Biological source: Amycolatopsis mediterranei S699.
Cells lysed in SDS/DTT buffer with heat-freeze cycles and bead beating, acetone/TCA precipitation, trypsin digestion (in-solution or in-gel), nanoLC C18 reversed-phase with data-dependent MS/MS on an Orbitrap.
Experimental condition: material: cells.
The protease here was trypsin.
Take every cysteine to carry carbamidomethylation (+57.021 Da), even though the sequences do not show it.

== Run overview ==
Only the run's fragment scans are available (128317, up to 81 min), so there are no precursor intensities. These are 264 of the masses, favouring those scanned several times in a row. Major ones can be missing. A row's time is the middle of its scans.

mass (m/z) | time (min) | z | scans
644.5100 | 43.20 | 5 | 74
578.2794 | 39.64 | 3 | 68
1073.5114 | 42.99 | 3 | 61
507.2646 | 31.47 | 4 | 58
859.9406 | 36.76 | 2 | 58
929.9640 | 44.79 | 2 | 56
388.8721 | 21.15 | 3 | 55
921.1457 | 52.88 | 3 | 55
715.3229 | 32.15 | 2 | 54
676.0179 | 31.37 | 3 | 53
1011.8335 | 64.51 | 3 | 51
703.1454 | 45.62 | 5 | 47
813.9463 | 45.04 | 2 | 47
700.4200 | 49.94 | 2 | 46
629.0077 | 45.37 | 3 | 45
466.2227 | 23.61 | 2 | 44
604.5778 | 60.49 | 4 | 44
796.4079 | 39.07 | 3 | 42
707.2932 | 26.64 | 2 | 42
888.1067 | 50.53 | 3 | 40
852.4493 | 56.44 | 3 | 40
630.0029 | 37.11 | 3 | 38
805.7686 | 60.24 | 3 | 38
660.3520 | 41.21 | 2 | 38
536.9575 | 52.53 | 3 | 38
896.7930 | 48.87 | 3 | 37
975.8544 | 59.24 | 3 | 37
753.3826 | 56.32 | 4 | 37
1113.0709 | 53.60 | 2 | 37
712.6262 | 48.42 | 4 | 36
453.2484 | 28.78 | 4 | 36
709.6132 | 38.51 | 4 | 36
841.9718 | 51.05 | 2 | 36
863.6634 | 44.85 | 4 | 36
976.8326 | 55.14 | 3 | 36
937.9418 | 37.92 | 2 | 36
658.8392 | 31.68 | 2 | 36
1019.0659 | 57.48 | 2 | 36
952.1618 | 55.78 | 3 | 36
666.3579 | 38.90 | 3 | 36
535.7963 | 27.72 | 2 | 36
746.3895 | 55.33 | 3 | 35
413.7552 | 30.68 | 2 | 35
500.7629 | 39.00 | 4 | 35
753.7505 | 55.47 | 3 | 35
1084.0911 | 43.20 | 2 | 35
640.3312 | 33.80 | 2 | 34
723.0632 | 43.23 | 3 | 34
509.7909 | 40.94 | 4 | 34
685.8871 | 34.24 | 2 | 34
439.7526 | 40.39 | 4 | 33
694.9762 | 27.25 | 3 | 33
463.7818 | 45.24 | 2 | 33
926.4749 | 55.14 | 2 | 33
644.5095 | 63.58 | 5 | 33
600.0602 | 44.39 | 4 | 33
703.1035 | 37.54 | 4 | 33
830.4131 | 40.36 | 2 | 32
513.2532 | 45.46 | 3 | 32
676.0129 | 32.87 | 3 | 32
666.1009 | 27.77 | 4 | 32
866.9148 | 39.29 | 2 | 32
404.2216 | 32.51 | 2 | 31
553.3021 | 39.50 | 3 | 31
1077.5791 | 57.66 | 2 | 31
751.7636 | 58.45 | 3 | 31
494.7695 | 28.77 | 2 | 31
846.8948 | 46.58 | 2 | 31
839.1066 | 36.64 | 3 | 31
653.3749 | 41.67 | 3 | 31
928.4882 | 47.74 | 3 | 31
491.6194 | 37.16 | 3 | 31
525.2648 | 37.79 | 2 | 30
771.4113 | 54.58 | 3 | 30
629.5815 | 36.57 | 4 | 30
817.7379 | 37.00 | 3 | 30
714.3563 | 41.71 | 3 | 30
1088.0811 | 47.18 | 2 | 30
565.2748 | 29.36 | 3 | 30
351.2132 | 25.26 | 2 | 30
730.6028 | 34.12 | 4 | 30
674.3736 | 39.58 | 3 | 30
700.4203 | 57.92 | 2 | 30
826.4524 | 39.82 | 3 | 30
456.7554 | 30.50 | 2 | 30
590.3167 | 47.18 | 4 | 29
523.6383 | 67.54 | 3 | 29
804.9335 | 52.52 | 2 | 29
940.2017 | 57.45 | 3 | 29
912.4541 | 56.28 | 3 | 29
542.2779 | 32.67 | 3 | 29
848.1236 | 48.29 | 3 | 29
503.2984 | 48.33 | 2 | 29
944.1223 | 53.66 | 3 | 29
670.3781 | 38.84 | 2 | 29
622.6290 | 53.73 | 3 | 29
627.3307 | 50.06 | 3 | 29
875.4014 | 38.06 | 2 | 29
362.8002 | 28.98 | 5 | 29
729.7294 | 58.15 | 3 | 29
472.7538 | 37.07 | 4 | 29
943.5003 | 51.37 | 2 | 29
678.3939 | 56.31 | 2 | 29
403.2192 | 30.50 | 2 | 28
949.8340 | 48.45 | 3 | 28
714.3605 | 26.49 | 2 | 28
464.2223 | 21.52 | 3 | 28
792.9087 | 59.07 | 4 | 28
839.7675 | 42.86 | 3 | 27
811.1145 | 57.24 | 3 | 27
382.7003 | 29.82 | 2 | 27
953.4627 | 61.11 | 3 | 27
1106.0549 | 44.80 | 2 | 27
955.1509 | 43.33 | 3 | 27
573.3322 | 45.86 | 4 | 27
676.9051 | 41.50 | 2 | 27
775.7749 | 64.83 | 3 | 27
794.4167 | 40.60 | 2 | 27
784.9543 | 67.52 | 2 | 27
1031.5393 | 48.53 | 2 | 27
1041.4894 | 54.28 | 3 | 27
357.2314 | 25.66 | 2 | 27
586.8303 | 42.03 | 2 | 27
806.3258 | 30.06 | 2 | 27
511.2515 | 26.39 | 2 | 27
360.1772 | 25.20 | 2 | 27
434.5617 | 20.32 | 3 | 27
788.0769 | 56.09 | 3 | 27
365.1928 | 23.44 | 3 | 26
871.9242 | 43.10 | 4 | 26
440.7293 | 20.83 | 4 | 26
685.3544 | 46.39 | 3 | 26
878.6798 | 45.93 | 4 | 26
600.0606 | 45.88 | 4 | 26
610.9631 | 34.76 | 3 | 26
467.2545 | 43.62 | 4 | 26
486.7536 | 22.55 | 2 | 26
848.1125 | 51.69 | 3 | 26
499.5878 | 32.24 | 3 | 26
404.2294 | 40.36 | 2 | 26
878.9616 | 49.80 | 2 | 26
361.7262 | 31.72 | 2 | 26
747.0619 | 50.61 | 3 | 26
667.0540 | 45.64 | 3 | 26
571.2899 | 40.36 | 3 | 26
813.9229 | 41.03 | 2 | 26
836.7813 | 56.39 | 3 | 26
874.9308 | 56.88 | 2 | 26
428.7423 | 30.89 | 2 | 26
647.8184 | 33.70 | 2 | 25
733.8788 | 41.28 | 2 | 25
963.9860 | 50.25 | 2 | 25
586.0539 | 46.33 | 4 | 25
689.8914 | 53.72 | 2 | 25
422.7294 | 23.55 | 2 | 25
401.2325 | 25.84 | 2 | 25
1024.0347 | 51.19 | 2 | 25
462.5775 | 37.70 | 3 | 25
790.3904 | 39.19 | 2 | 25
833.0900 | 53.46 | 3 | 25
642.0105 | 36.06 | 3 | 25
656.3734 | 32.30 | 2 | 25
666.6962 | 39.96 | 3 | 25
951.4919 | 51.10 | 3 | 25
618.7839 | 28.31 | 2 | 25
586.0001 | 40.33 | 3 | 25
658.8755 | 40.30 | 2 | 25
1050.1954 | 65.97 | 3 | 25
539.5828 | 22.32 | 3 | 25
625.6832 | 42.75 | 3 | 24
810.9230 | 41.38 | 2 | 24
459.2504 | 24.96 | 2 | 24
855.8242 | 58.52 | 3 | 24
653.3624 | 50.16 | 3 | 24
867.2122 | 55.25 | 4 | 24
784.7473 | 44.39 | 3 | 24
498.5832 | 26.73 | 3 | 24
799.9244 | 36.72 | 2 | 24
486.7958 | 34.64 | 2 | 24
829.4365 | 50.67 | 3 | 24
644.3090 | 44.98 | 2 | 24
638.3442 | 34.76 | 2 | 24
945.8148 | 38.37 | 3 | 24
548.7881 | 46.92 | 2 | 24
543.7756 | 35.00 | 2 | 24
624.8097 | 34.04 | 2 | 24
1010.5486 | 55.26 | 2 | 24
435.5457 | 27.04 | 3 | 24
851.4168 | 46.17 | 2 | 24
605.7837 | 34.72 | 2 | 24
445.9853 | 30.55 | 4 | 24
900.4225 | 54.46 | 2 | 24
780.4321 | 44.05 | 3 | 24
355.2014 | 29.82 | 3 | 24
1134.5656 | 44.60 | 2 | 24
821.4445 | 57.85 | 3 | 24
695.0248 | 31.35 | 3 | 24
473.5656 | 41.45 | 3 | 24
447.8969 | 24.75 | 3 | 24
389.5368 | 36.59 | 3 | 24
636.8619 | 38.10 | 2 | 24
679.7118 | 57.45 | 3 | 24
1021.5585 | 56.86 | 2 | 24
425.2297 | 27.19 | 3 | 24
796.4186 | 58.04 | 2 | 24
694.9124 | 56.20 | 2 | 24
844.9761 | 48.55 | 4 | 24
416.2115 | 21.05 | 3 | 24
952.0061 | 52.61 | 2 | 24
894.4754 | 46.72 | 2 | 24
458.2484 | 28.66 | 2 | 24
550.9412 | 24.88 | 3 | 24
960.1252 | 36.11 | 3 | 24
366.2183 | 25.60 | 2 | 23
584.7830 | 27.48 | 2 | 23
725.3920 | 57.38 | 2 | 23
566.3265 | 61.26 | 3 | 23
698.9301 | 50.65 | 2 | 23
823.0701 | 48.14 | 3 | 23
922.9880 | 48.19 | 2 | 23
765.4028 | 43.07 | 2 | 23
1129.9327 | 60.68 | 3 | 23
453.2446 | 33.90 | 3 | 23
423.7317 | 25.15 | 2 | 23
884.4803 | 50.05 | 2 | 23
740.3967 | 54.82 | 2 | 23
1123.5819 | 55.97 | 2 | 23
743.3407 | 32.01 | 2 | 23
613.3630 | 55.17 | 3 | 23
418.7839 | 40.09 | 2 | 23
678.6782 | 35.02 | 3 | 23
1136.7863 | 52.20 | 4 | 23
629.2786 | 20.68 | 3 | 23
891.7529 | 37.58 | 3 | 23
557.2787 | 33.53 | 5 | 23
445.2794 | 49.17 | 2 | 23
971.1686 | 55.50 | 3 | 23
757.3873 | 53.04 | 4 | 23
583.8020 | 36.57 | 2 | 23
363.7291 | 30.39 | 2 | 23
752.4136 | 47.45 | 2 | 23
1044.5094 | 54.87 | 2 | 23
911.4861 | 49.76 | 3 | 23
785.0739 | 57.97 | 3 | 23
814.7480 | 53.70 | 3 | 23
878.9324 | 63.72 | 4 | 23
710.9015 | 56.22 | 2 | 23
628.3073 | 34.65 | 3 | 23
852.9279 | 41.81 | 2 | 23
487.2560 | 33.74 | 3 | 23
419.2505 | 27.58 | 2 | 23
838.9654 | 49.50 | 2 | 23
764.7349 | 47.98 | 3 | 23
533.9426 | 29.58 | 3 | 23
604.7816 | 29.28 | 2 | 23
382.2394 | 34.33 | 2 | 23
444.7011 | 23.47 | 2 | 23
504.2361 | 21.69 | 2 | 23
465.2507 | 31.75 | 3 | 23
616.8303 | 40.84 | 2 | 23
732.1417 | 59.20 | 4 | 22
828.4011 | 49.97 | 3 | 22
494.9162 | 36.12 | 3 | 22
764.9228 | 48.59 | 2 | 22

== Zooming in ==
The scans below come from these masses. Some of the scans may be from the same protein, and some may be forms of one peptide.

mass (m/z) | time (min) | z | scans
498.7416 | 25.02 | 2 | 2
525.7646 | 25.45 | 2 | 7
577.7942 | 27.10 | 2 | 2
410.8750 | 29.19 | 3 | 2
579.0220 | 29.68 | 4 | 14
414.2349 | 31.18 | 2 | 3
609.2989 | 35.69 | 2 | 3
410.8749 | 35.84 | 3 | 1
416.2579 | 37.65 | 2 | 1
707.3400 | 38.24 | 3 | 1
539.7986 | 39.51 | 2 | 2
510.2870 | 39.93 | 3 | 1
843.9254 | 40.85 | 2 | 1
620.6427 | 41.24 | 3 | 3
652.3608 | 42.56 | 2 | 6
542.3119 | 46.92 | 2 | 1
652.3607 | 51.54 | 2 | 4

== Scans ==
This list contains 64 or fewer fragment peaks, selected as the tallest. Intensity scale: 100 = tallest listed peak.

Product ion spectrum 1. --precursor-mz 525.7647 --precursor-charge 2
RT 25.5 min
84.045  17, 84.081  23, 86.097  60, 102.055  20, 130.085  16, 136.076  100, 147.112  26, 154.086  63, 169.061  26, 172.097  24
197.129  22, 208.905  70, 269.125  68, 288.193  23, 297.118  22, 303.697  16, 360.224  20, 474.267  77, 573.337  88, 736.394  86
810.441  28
Ion assignments: 147.112 = y1 +K, 360.224 = y3 +NV, 474.267 = y4 +N, 573.337 = y5 +V, 736.394 = y6 +Y, 130.085 = y1-NH3, 169.061 = b2-H2O, 297.118 = b4-H2O, 102.055 = a1, 84.045 = immonium E-H2O, 84.081 = immonium K-NH3, 136.076 = immonium Y
ID: EGGAYVNNVK - near certain, 99%
From: Tyrosine--tRNA ligase (tyrS, A0A9R0P1S3)

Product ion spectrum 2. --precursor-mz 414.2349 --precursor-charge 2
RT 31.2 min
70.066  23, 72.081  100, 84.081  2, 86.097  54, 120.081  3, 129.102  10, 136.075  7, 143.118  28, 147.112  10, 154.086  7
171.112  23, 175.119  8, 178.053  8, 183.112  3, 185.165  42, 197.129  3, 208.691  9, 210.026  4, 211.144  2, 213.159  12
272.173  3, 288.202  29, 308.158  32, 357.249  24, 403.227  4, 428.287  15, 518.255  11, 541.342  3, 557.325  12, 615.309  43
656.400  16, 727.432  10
Ion assignments: 175.119 = y1 +R, 288.202 = y2 +L, 403.227 = y3 +D, 518.255 = y4 +D, 615.309 = y5 +P, 308.158 = y5++, 213.159 = b2 +IV, 185.165 = a2, 197.129 = internal VP, 70.066 = immonium P, 72.081 = immonium V, 86.097 = immonium L/I
ID: IVPDDLR - near certain, 98%
From: Phosphate transport system permease protein PstA (RAM_46185, A0A9R0P7J9)
Probable second peptide in the scan: VAVEAPLK (2+, m/z 413.75): 147.112 = y1, 171.112 = b2, 357.249 = y3, 428.287 = y4, 557.325 = y5, 656.400 = y6, 727.432 = y7

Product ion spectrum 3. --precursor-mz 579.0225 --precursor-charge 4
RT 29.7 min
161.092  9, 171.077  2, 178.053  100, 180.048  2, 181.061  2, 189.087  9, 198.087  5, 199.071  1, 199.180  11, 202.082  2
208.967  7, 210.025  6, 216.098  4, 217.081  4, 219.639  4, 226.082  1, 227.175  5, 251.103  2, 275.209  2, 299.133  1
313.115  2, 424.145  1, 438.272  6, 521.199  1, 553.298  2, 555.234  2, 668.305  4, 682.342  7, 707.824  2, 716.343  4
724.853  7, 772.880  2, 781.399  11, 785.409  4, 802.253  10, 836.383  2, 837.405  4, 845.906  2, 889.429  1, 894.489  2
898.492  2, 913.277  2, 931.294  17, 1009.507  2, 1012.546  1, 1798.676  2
Ion assignments: no ion series assigned
ID: not identified

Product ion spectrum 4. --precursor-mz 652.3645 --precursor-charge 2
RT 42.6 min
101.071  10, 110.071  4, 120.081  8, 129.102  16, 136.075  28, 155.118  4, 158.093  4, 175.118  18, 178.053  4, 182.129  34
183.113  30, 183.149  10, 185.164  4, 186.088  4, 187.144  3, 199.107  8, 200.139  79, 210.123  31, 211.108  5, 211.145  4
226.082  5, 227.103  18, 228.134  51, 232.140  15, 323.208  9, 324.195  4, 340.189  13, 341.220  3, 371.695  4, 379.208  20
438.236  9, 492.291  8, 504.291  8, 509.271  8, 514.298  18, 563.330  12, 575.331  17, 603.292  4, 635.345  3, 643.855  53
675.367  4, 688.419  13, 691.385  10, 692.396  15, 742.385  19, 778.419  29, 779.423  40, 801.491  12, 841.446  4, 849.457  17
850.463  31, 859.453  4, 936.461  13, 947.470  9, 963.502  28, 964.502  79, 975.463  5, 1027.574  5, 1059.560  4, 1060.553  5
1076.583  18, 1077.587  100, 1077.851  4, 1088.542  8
Ion assignments: 175.118 = y1 +R, 232.140 = y2 +G, 379.208 = y3 +F, 492.291 = y4 +L, 563.330 = y5 +A, 691.385 = y6 +Q, 778.419 = y7 +S, 849.457 = y8 +A, 963.502 = y9 +N, 1076.583 = y10 +I, 228.134 = b2 +QV, 341.220 = b3 +I, 158.093 = y1-NH3, 1059.560 = y10-NH3, 210.123 = b2-H2O, 211.108 = b2-NH3, 323.208 = b3-H2O, 324.195 = b3-NH3, 438.236 = b4-NH3, 509.271 = b5-NH3, 101.071 = a1, 200.139 = a2, 186.088 = internal NA, 120.081 = immonium F
ID: QVINASQALFGR - very likely, 90%
From: Tyrosine--tRNA ligase (tyrS, A0A9R0P1S3)

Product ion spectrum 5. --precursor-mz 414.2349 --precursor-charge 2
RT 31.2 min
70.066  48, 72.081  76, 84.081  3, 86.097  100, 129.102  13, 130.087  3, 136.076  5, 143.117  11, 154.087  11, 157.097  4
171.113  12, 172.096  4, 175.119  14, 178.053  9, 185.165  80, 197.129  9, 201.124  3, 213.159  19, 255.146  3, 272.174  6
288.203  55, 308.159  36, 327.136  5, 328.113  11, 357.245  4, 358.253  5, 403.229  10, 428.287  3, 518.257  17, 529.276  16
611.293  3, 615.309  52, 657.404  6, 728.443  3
The same precursor as scan 2 and at about the same time. Recurring here: scan 2's b2, y1, y2, y3, y4, y5 and y5++.
Ion assignments: 175.119 = y1 +R, 288.203 = y2 +L, 403.229 = y3 +D, 518.257 = y4 +D, 615.309 = y5 +P, 308.159 = y5++, 213.159 = b2 +IV, 185.165 = a2, 197.129 = internal VP, 328.113 = internal PDD, 70.066 = immonium P, 72.081 = immonium V, 86.097 = immonium L/I
ID: IVPDDLR - near certain, 99%
From: Phosphate transport system permease protein PstA (RAM_46185, A0A9R0P7J9)

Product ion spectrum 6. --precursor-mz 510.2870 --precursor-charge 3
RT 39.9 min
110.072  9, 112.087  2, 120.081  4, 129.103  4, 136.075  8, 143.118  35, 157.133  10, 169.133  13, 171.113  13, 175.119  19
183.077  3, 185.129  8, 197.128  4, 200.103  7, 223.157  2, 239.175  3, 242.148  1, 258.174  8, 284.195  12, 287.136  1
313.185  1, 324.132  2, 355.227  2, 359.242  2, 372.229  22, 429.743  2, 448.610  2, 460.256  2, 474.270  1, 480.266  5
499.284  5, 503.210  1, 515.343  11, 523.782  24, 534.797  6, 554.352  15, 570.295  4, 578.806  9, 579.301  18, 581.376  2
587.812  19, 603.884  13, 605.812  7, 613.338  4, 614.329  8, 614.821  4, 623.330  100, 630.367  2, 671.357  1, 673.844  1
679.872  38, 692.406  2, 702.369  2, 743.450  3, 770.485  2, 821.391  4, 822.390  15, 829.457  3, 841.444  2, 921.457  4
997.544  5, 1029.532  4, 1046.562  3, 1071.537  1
Ion assignments: 175.119 = y1 +R, 515.343 = y4 +ALR, 258.174 = y4++, 630.367 = y5 +D, 743.450 = y6 +I, 372.229 = y6++, 429.743 = y7++ +D, 480.266 = y8++ +T, 1046.562 = y9 +S, 523.782 = y9++, 587.812 = y10++ +Q, 623.330 = y11++ +A, 679.872 = y12++ +I, 171.113 = b2 +GL, 284.195 = b3 +I, 613.338 = y5-NH3, 841.444 = y7-NH3, 1029.532 = y9-NH3, 578.806 = y10-H2O++, 579.301 = y10-NH3++, 614.329 = y11-H2O++, 614.821 = y11-NH3++, 671.357 = y12-NH3++, 143.118 = a2, 157.133 = internal IA-CO, 185.129 = internal IA, 200.103 = internal AQ, 287.136 = internal AQS, 313.185 = internal IAQ, 112.087 = immonium R-NH3
ID: GLIAQSTDIDALRR - near certain, 99%
From: Tyrosine--tRNA ligase (tyrS, A0A9R0P1S3)

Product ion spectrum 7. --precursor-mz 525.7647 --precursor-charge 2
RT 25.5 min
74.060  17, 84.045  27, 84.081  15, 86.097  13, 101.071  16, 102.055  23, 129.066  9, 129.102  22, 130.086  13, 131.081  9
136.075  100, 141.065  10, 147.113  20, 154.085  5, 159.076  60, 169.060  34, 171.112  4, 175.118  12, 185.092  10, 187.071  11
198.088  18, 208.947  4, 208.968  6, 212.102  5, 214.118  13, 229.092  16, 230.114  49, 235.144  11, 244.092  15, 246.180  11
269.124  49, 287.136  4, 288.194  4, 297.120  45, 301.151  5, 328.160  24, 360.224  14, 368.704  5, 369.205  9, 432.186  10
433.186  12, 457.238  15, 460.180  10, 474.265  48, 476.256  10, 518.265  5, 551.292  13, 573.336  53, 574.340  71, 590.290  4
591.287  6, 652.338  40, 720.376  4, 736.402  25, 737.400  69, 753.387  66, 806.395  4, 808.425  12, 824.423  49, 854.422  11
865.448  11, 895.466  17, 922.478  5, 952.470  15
The same precursor as scan 1 and at about the same time. Shared peaks include that scan's y1, y3, y4, y5 and y6.
Ion assignments: 147.113 = y1 +K, 246.180 = y2 +V, 360.224 = y3 +N, 474.265 = y4 +N, 573.336 = y5 +V, 736.402 = y6 +Y, 368.704 = y6++, 187.071 = b2 +EG, 244.092 = b3 +G, 129.102 = y1-H2O, 130.086 = y1-NH3, 457.238 = y4-NH3, 169.060 = b2-H2O, 297.120 = b4-H2O, 460.180 = b5-H2O, 102.055 = a1, 159.076 = a2, 328.160 = internal VNN, 84.045 = immonium E-H2O, 84.081 = immonium K-NH3, 136.075 = immonium Y
ID: EGGAYVNNVK - near certain, 99%
From: Tyrosine--tRNA ligase (tyrS, A0A9R0P1S3)

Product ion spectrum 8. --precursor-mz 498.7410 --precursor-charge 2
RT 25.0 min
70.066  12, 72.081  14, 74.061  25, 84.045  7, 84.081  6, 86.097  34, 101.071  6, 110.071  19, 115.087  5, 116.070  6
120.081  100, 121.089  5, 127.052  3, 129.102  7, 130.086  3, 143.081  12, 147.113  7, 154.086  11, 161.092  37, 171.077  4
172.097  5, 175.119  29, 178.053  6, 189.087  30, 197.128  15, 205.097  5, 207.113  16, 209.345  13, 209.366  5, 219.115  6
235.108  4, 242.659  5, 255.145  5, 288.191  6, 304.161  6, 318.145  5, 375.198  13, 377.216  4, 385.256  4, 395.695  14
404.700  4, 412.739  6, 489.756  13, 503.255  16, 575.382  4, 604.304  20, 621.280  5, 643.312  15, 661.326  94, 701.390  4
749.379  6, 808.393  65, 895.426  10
Ion assignments: 175.119 = y1 +R, 304.161 = y2 +E, 375.198 = y3 +A, 503.255 = y4 +Q, 604.304 = y5 +T, 661.326 = y6 +G, 808.393 = y7 +F, 404.700 = y7++, 895.426 = y8 +S, 189.087 = b2 +TS, 643.312 = y6-H2O, 395.695 = y7-H2O++, 171.077 = b2-H2O, 318.145 = b3-H2O, 74.061 = a1, 161.092 = a2, 205.097 = internal FG, 207.113 = internal SF-CO, 235.108 = internal SF, 84.045 = immonium E-H2O, 101.071 = immonium Q, 120.081 = immonium F
ID: TSFGTQAER - near certain, 99%
From: o-succinylbenzoate synthase (RAM_17595, A0A9R0NWM7)

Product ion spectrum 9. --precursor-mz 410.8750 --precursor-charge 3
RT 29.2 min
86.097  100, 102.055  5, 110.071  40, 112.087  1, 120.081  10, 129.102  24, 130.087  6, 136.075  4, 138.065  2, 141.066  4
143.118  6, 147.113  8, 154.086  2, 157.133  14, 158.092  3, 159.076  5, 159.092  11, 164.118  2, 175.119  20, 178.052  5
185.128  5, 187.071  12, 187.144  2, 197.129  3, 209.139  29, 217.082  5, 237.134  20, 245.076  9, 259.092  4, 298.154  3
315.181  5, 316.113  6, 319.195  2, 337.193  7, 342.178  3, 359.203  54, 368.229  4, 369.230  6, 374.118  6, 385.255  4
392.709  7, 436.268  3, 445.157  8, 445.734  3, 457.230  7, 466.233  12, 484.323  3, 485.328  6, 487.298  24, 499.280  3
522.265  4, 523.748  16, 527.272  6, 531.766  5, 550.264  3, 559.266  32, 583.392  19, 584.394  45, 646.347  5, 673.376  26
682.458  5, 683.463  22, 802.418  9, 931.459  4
Ion assignments: 175.119 = y1 +R, 359.203 = y3 +PS, 487.298 = y4 +K, 673.376 = y5 +W, 337.193 = y5++, 802.418 = y6 +E, 931.459 = y7 +E, 466.233 = y7++, 523.748 = y8++ +D, 559.266 = y9++ +A, 185.128 = b2 +IA, 158.092 = y1-NH3, 342.178 = y3-NH3, 392.709 = y6-H2O++, 457.230 = y7-H2O++, 550.264 = y9-H2O++, 157.133 = a2, 159.076 = internal AD-CO, 187.071 = internal AD, 217.082 = internal DE-CO, 245.076 = internal DE, 259.092 = internal EE, 315.181 = internal WK, 316.113 = internal ADE, 374.118 = internal DEE, 445.157 = internal ADEE, 86.097 = immonium L/I, 102.055 = immonium E, 112.087 = immonium R-NH3, 159.092 = immonium W
ID: IADEEWKPSR - near certain, 99%
From: Tyrosine--tRNA ligase (tyrS, A0A9R0P1S3)
Probable second peptide in the scan: HVVVPLR (2+, m/z 410.26): 237.134 = b2, 385.255 = y3, 484.323 = y4, 583.392 = y5, 682.458 = y6

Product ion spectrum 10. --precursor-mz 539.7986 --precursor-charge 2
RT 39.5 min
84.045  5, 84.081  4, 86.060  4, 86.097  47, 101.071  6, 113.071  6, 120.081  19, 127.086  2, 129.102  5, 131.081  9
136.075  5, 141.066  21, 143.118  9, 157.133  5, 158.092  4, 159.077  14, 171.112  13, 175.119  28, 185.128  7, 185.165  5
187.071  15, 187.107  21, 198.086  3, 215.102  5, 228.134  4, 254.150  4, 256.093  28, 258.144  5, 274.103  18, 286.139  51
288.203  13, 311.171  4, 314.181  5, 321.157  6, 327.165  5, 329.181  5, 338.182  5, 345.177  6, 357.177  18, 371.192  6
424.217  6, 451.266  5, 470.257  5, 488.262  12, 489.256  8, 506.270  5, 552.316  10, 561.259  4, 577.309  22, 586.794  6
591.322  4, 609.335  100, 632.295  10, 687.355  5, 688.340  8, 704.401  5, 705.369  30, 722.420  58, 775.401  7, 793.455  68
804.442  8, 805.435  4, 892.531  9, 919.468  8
Ion assignments: 175.119 = y1 +R, 338.182 = y2 +Y, 451.266 = y3 +L, 552.316 = y4 +T, 609.335 = y5 +G, 722.420 = y6 +L, 793.455 = y7 +A, 892.531 = y8 +V, 187.071 = b2 +AD, 286.139 = b3 +V, 357.177 = b4 +A, 470.257 = b5 +L, 158.092 = y1-NH3, 321.157 = y2-NH3, 591.322 = y5-H2O, 159.077 = a2, 258.144 = a3, 329.181 = a4, 143.118 = internal VA-CO, 157.133 = internal AL-CO, 171.112 = internal VA, 185.128 = internal AL, 187.107 = internal DV-CO, 215.102 = internal DV, 86.097 = immonium L/I, 136.075 = immonium Y
ID: ADVALGTLYR - near certain, 99%
From: TetR family transcriptional regulator (RAM_12715, A0A9R0NUU5)

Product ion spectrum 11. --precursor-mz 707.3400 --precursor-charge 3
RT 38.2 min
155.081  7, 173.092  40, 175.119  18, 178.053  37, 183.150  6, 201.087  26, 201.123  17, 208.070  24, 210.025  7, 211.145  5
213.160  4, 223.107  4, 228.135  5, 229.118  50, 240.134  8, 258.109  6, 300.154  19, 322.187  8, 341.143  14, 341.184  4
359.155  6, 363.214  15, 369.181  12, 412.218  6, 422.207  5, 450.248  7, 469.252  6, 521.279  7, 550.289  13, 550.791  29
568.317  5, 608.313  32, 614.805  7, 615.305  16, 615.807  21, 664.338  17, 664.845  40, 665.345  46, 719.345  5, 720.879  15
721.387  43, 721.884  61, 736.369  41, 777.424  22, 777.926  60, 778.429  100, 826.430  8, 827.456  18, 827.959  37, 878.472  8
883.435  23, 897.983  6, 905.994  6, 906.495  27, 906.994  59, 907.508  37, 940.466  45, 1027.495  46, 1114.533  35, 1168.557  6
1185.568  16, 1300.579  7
Ion assignments: no ion series assigned
ID: unassigned
Several fragments fit a peptide of similar m/z: LDASSGFQSAQFR (2+, m/z 707.34): 175.119 = y1, 229.118 = b2, 300.154 = b3, 322.187 = y2, 450.248 = y3, 608.313 = y5, 736.369 = y6, 940.466 = y8, 1027.495 = y9, 1114.533 = y10, 1185.568 = y11

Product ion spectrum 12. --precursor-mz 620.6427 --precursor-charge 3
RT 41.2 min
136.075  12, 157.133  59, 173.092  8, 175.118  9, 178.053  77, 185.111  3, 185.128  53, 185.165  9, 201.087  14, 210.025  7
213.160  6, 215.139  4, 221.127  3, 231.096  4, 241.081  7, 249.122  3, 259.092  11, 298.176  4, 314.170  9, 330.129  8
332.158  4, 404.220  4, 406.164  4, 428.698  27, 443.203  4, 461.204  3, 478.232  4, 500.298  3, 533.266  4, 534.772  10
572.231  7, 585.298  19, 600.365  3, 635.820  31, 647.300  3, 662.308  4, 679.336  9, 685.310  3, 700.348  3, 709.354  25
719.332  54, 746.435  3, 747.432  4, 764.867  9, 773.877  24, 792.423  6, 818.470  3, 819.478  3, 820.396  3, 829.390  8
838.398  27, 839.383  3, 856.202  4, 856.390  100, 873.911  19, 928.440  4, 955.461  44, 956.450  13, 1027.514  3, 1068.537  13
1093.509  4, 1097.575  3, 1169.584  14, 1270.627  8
Ion assignments: 175.118 = y1 +R, 404.220 = y3 +QT, 533.266 = y4 +E, 662.308 = y5 +E, 719.332 = y6 +G, 856.390 = y7 +H, 428.698 = y7++, 955.461 = y8 +V, 478.232 = y8++, 1068.537 = y9 +L, 534.772 = y9++, 1169.584 = y10 +T, 585.298 = y10++, 1270.627 = y11 +T, 635.820 = y11++, 709.354 = y12++ +F, 773.877 = y13++ +E, 838.398 = y14++ +E, 873.911 = y15++ +A, 185.128 = b2 +LA, 314.170 = b3 +E, 700.348 = y12-H2O++, 764.867 = y13-H2O++, 829.390 = y14-H2O++, 157.133 = a2, 173.092 = internal AE-CO, 185.165 = internal LV-CO, 201.087 = internal AE, 213.160 = internal LV, 215.139 = internal TL, 221.127 = internal FT-CO, 231.096 = internal EE-CO, 241.081 = internal EE-H2O, 249.122 = internal FT, 259.092 = internal EE, 330.129 = internal AEE
ID: LAEEFTTLVHGEEQTR - near certain, 99%
From: Tyrosine--tRNA ligase (tyrS, A0A9R0P1S3)

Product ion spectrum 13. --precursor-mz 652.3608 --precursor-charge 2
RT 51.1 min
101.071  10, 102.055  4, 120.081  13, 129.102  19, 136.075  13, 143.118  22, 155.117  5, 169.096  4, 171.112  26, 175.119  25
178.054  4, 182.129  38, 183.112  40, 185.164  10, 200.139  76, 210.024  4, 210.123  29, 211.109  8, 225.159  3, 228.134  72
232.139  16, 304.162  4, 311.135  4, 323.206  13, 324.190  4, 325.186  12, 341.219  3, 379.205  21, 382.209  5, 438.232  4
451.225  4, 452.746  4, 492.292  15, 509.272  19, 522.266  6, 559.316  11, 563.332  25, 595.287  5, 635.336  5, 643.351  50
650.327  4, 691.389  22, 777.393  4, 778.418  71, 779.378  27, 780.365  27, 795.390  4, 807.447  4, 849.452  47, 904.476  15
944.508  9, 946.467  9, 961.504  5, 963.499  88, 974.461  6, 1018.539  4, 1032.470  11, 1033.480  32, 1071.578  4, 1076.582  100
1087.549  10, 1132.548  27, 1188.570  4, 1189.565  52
The same precursor as scan 4, but 9 min later. Shared peaks include that scan's y3, y4, y5, y6, y7, y8, y9 and y10.
Ion assignments: 175.119 = y1 +R, 232.139 = y2 +G, 379.205 = y3 +F, 492.292 = y4 +L, 563.332 = y5 +A, 691.389 = y6 +Q, 778.418 = y7 +S, 849.452 = y8 +A, 963.499 = y9 +N, 1076.582 = y10 +I, 228.134 = b2 +QV, 341.219 = b3 +I, 946.467 = y9-NH3, 210.123 = b2-H2O, 211.109 = b2-NH3, 323.206 = b3-H2O, 324.190 = b3-NH3, 438.232 = b4-NH3, 509.272 = b5-NH3, 795.390 = b8-NH3, 101.071 = a1, 200.139 = a2, 643.351 = parent-H2O++, 120.081 = immonium F
ID: QVINASQALFGR - near certain, 99%
From: Tyrosine--tRNA ligase (tyrS, A0A9R0P1S3)

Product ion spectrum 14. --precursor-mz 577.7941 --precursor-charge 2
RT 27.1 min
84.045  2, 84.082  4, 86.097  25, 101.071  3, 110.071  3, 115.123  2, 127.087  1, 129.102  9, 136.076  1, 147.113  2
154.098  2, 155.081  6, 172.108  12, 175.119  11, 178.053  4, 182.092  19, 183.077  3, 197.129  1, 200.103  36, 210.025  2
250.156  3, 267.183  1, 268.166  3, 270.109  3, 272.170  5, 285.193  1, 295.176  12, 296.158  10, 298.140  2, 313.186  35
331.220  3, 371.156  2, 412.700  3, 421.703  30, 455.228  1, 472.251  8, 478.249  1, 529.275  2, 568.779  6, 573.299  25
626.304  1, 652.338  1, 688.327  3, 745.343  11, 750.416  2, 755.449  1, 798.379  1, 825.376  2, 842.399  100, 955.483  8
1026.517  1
Ion assignments: 175.119 = y1 +R, 472.251 = y4 +PAE, 573.299 = y5 +T, 688.327 = y6 +D, 745.343 = y7 +G, 842.399 = y8 +P, 421.703 = y8++, 955.483 = y9 +I, 478.249 = y9++, 1026.517 = y10 +A, 200.103 = b2 +QA, 313.186 = b3 +I, 455.228 = y4-NH3, 825.376 = y8-NH3, 412.700 = y8-H2O++, 182.092 = b2-H2O, 183.077 = b2-NH3, 295.176 = b3-H2O, 296.158 = b3-NH3, 101.071 = a1, 172.108 = a2, 285.193 = a3, 127.087 = internal PG-CO, 155.081 = internal PG, 268.166 = internal IPG, 270.109 = internal PGD, 298.140 = internal PAE, 371.156 = internal PGDT, 84.045 = immonium E-H2O, 86.097 = immonium L/I
ID: QAIPGDTPAER - near certain, 99%
From: TetR family transcriptional regulator (RAM_12715, A0A9R0NUU5)

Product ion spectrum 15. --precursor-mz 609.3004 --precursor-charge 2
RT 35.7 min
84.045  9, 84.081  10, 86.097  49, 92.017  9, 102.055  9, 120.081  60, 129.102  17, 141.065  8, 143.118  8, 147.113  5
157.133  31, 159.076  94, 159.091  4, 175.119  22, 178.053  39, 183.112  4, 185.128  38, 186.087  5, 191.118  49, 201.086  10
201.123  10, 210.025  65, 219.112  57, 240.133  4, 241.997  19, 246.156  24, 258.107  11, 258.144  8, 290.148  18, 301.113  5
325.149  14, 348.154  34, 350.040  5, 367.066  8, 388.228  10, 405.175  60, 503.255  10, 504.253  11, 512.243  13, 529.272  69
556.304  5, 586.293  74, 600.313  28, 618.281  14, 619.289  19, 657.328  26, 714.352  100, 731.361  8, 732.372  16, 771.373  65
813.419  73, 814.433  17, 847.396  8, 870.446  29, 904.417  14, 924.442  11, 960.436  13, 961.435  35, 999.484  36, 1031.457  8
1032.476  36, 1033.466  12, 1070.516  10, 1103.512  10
Ion assignments: no ion series assigned
ID: none found

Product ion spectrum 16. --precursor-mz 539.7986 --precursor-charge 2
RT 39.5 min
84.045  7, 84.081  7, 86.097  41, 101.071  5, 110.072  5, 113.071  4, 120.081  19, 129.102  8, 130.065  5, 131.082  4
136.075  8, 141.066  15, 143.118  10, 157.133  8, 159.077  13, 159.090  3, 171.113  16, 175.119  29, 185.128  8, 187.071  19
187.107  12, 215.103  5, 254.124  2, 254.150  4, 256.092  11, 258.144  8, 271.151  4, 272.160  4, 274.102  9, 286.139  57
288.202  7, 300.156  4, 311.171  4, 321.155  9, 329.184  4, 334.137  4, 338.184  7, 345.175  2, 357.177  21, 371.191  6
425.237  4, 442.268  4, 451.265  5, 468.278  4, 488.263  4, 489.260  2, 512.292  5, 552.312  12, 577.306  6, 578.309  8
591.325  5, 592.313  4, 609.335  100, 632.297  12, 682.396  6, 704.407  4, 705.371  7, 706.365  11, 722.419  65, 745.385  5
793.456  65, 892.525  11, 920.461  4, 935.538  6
Same precursor as scan 10 and at about the same time. Recurring here: that scan's y1, y2, y3, y4, y5, y6, y7 and y8.
Ion assignments: 175.119 = y1 +R, 338.184 = y2 +Y, 451.265 = y3 +L, 552.312 = y4 +T, 609.335 = y5 +G, 722.419 = y6 +L, 793.456 = y7 +A, 892.525 = y8 +V, 187.071 = b2 +AD, 286.139 = b3 +V, 357.177 = b4 +A, 321.155 = y2-NH3, 591.325 = y5-H2O, 592.313 = y5-NH3, 704.407 = y6-H2O, 159.077 = a2, 258.144 = a3, 329.184 = a4, 143.118 = internal VA-CO, 157.133 = internal AL-CO, 171.113 = internal VA, 185.128 = internal AL, 187.107 = internal DV-CO, 215.103 = internal DV, 254.150 = internal LGT-H2O, 272.160 = internal LGT, 86.097 = immonium L/I, 136.075 = immonium Y
ID: ADVALGTLYR - near certain, 99%
From: TetR family transcriptional regulator (RAM_12715, A0A9R0NUU5)

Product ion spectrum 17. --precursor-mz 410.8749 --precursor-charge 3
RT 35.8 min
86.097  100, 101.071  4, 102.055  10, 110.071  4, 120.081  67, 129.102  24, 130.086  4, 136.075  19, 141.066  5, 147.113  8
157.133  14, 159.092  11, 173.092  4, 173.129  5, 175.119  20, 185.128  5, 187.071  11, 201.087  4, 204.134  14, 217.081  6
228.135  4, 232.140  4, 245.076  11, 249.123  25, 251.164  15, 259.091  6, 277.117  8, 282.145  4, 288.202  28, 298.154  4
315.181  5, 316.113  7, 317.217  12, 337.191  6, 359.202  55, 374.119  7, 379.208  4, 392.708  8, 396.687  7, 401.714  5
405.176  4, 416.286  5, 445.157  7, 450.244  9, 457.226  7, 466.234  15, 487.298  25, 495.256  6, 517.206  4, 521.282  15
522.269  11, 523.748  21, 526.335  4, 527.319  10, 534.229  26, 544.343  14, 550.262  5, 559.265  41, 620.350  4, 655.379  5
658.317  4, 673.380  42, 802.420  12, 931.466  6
Same precursor as scan 9, but 7 min later. Shared peaks include that scan's y4, y5, y5++, y6, y7, y7++, y8++ and y9++.
Ion assignments: 175.119 = y1 +R, 359.202 = y3 +PS, 487.298 = y4 +K, 673.380 = y5 +W, 337.191 = y5++, 802.420 = y6 +E, 401.714 = y6++, 931.466 = y7 +E, 466.234 = y7++, 523.748 = y8++ +D, 559.265 = y9++ +A, 185.128 = b2 +IA, 392.708 = y6-H2O++, 457.226 = y7-H2O++, 550.262 = y9-H2O++, 282.145 = b3-H2O, 157.133 = a2, 187.071 = internal AD, 217.081 = internal DE-CO, 245.076 = internal DE, 259.091 = internal EE, 315.181 = internal WK, 316.113 = internal ADE, 374.119 = internal DEE, 445.157 = internal ADEE, 86.097 = immonium L/I, 102.055 = immonium E, 159.092 = immonium W
ID: IADEEWKPSR - near certain, 99%
From: Tyrosine--tRNA ligase (tyrS, A0A9R0P1S3)
Probable second peptide in the scan: EAVAAFGR (2+, m/z 410.72): 201.087 = b2, 232.140 = y2, 379.208 = y3, 450.244 = y4, 521.282 = y5, 620.350 = y6

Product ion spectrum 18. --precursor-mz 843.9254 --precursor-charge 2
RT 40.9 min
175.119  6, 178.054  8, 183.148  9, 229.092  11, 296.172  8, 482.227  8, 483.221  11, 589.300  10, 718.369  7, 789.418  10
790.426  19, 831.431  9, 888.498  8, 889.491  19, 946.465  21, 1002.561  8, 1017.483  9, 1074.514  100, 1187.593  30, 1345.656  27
Ion assignments: 175.119 = y1 +R, 589.300 = y6, 831.431 = y8 +EL, 946.465 = y9 +D, 1017.483 = y10 +A, 1074.514 = y11 +G, 1187.593 = y12 +I, 1345.656 = y14 +SA, 229.092 = b3 +GNG, 482.227 = b6-H2O, 483.221 = b6-NH3
ID: GNGLSAIGADELGSAAQR - near certain, 99%
From: TetR family transcriptional regulator (RAM_12715, A0A9R0NUU5)

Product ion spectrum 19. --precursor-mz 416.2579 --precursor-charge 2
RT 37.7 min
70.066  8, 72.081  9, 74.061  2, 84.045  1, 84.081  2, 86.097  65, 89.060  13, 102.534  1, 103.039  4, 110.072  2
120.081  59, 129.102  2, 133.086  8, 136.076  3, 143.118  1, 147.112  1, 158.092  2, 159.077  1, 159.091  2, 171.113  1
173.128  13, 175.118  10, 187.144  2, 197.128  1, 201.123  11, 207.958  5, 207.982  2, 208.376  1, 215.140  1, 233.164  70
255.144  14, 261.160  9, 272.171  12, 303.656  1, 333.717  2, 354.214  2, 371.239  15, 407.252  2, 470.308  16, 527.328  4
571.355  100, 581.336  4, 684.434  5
Ion assignments: 175.118 = y1 +R, 272.171 = y2 +P, 371.239 = y3 +V, 470.308 = y4 +V, 571.355 = y5 +T, 684.434 = y6 +I, 261.160 = b2 +FI, 158.092 = y1-NH3, 255.144 = y2-NH3, 354.214 = y3-NH3, 333.717 = y6-H2O++, 233.164 = a2, 407.252 = parent-H2O++, 173.128 = internal TV-CO, 187.144 = internal IT-CO, 197.128 = internal VP, 201.123 = internal TV, 215.140 = internal IT, 70.066 = immonium P, 72.081 = immonium V, 74.061 = immonium T, 86.097 = immonium L/I, 120.081 = immonium F
ID: FITVVPR - near certain, 99%
From: L-cysteine desulfhydrase Cds1 (cds1, A0A9R0NQZ9)

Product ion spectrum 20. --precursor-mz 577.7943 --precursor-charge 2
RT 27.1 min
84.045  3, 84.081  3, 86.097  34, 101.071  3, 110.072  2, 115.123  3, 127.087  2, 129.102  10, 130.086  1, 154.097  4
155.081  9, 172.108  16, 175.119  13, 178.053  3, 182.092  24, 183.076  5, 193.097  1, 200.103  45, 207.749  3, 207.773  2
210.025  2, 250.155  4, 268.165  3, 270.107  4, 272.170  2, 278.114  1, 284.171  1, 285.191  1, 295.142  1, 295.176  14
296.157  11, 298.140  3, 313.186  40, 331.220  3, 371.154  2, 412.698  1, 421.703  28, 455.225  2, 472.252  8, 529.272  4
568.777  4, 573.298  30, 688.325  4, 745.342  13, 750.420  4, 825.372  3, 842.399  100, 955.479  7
Same precursor as scan 14 and at about the same time. The peaks in common include scan 14's y1, y4, y5, y6, y7, y8, y8++ and y9.
Ion assignments: 175.119 = y1 +R, 472.252 = y4 +PAE, 573.298 = y5 +T, 688.325 = y6 +D, 745.342 = y7 +G, 842.399 = y8 +P, 421.703 = y8++, 955.479 = y9 +I, 200.103 = b2 +QA, 313.186 = b3 +I, 455.225 = y4-NH3, 825.372 = y8-NH3, 412.698 = y8-H2O++, 182.092 = b2-H2O, 183.076 = b2-NH3, 295.176 = b3-H2O, 296.157 = b3-NH3, 101.071 = a1, 172.108 = a2, 285.191 = a3, 127.087 = internal PG-CO, 155.081 = internal PG, 268.165 = internal IPG, 270.107 = internal PGD, 298.140 = internal PAE, 371.154 = internal PGDT, 84.045 = immonium E-H2O, 86.097 = immonium L/I
ID: QAIPGDTPAER - near certain, 99%
From: TetR family transcriptional regulator (RAM_12715, A0A9R0NUU5)

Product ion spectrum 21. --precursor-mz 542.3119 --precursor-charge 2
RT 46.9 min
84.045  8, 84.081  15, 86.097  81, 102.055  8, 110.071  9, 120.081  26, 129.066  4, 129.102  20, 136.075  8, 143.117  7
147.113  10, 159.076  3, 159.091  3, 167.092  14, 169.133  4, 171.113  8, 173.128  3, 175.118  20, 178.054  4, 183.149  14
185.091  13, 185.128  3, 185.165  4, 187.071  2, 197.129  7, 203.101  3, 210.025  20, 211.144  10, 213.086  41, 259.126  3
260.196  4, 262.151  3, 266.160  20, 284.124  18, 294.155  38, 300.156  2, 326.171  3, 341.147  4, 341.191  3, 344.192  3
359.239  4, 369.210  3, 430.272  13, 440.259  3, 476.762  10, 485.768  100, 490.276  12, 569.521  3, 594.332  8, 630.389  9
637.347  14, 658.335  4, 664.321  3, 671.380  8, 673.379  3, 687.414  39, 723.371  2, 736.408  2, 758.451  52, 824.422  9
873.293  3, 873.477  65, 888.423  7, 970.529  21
Ion assignments: 175.118 = y1 +R, 359.239 = y3 +AI, 430.272 = y4 +A, 630.389 = y6 +SL, 687.414 = y7 +G, 758.451 = y8 +A, 873.477 = y9 +D, 970.529 = y10 +P, 485.768 = y10++, 211.144 = b2 +IP, 326.171 = b3 +D, 476.762 = y10-H2O++, 183.149 = a2, 129.066 = internal AG, 159.076 = internal DA-CO, 185.091 = internal PD-CO, 185.128 = internal LA, 187.071 = internal DA, 213.086 = internal PD, 284.124 = internal PDA, 341.147 = internal PDAG, 86.097 = immonium L/I
ID: IPDAGSLAAIR - near certain, 99%
From: L-cysteine desulfhydrase Cds1 (cds1, A0A9R0NQZ9)

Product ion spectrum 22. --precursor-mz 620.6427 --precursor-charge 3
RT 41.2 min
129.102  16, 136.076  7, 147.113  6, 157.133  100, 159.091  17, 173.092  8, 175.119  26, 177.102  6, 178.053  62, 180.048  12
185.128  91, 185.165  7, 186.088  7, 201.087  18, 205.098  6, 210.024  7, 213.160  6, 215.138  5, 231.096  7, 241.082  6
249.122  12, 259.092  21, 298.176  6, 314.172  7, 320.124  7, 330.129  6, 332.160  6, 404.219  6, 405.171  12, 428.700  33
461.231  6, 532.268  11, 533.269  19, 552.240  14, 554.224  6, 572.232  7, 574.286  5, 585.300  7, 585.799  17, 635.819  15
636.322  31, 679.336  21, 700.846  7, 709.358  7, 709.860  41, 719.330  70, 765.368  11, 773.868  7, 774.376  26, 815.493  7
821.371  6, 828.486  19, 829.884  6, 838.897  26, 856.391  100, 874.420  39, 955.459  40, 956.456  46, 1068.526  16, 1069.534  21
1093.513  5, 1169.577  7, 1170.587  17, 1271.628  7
Same precursor as scan 12 and at about the same time. Recurring here: scan 12's y7, y7++, y8, y10, y10++, y11++, y12++ and y13++.
Ion assignments: 175.119 = y1 +R, 404.219 = y3 +QT, 533.269 = y4 +E, 719.330 = y6 +GE, 856.391 = y7 +H, 428.700 = y7++, 955.459 = y8 +V, 1169.577 = y10 +TL, 585.300 = y10++, 635.819 = y11++ +T, 709.358 = y12++ +F, 773.868 = y13++ +E, 185.128 = b2 +LA, 314.172 = b3 +E, 700.846 = y12-NH3++, 765.368 = y13-NH3++, 829.884 = y14-NH3++, 774.376 = b7-H2O, 157.133 = a2, 173.092 = internal AE-CO, 185.165 = internal LV-CO, 201.087 = internal AE, 213.160 = internal LV, 215.138 = internal TL, 231.096 = internal EE-CO, 241.082 = internal EE-H2O, 249.122 = internal FT, 259.092 = internal EE, 330.129 = internal AEE, 956.456 = y8 13C
ID: LAEEFTTLVHGEEQTR - near certain, 99%
From: Tyrosine--tRNA ligase (tyrS, A0A9R0P1S3)

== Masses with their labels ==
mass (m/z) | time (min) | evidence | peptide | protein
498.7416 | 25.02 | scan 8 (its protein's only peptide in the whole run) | TSFGTQAER | o-succinylbenzoate synthase (A0A9R0NWM7) (rests on one peptide)
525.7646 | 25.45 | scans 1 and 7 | EGGAYVNNVK | tyrS
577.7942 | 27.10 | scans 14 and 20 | QAIPGDTPAER | TetR family transcriptional regulator (A0A9R0NUU5)
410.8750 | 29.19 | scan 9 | IADEEWKPSR | tyrS
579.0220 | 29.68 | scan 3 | unknown | -
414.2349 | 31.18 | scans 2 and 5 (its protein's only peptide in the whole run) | IVPDDLR | Phosphate transport system permease protein PstA (A0A9R0P7J9) (rests on one peptide)
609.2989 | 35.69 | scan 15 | unknown | -
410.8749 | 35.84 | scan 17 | IADEEWKPSR | tyrS
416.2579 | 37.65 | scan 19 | FITVVPR | cds1
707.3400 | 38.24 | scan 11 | unknown | -
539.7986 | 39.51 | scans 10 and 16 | ADVALGTLYR | TetR family transcriptional regulator (A0A9R0NUU5)
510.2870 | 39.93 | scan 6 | GLIAQSTDIDALRR | tyrS
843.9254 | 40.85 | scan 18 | GNGLSAIGADELGSAAQR | TetR family transcriptional regulator (A0A9R0NUU5)
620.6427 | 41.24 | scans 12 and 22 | LAEEFTTLVHGEEQTR | tyrS
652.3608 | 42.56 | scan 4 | QVINASQALFGR | tyrS
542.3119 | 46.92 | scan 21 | IPDAGSLAAIR | cds1
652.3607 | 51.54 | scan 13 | QVINASQALFGR | tyrS

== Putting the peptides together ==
- Scans 1, 4, 6, 7, 9, 12, 13, 17 and 22: 5 peptides of Tyrosine--tRNA ligase (tyrS, A0A9R0P1S3). These scans cover residues 13-26, 302-329 and 382-401 of its 426 residues.
- Scans 10, 14, 16, 18 and 20: 3 peptides of TetR family transcriptional regulator (RAM_12715, A0A9R0NUU5). These scans cover residues 11-28, 59-68 and 95-105 of its 208 residues.
- Scans 19 and 21: 2 peptides of L-cysteine desulfhydrase Cds1 (cds1, A0A9R0NQZ9). These scans cover residues 102-108 and 265-275 of its 360 residues.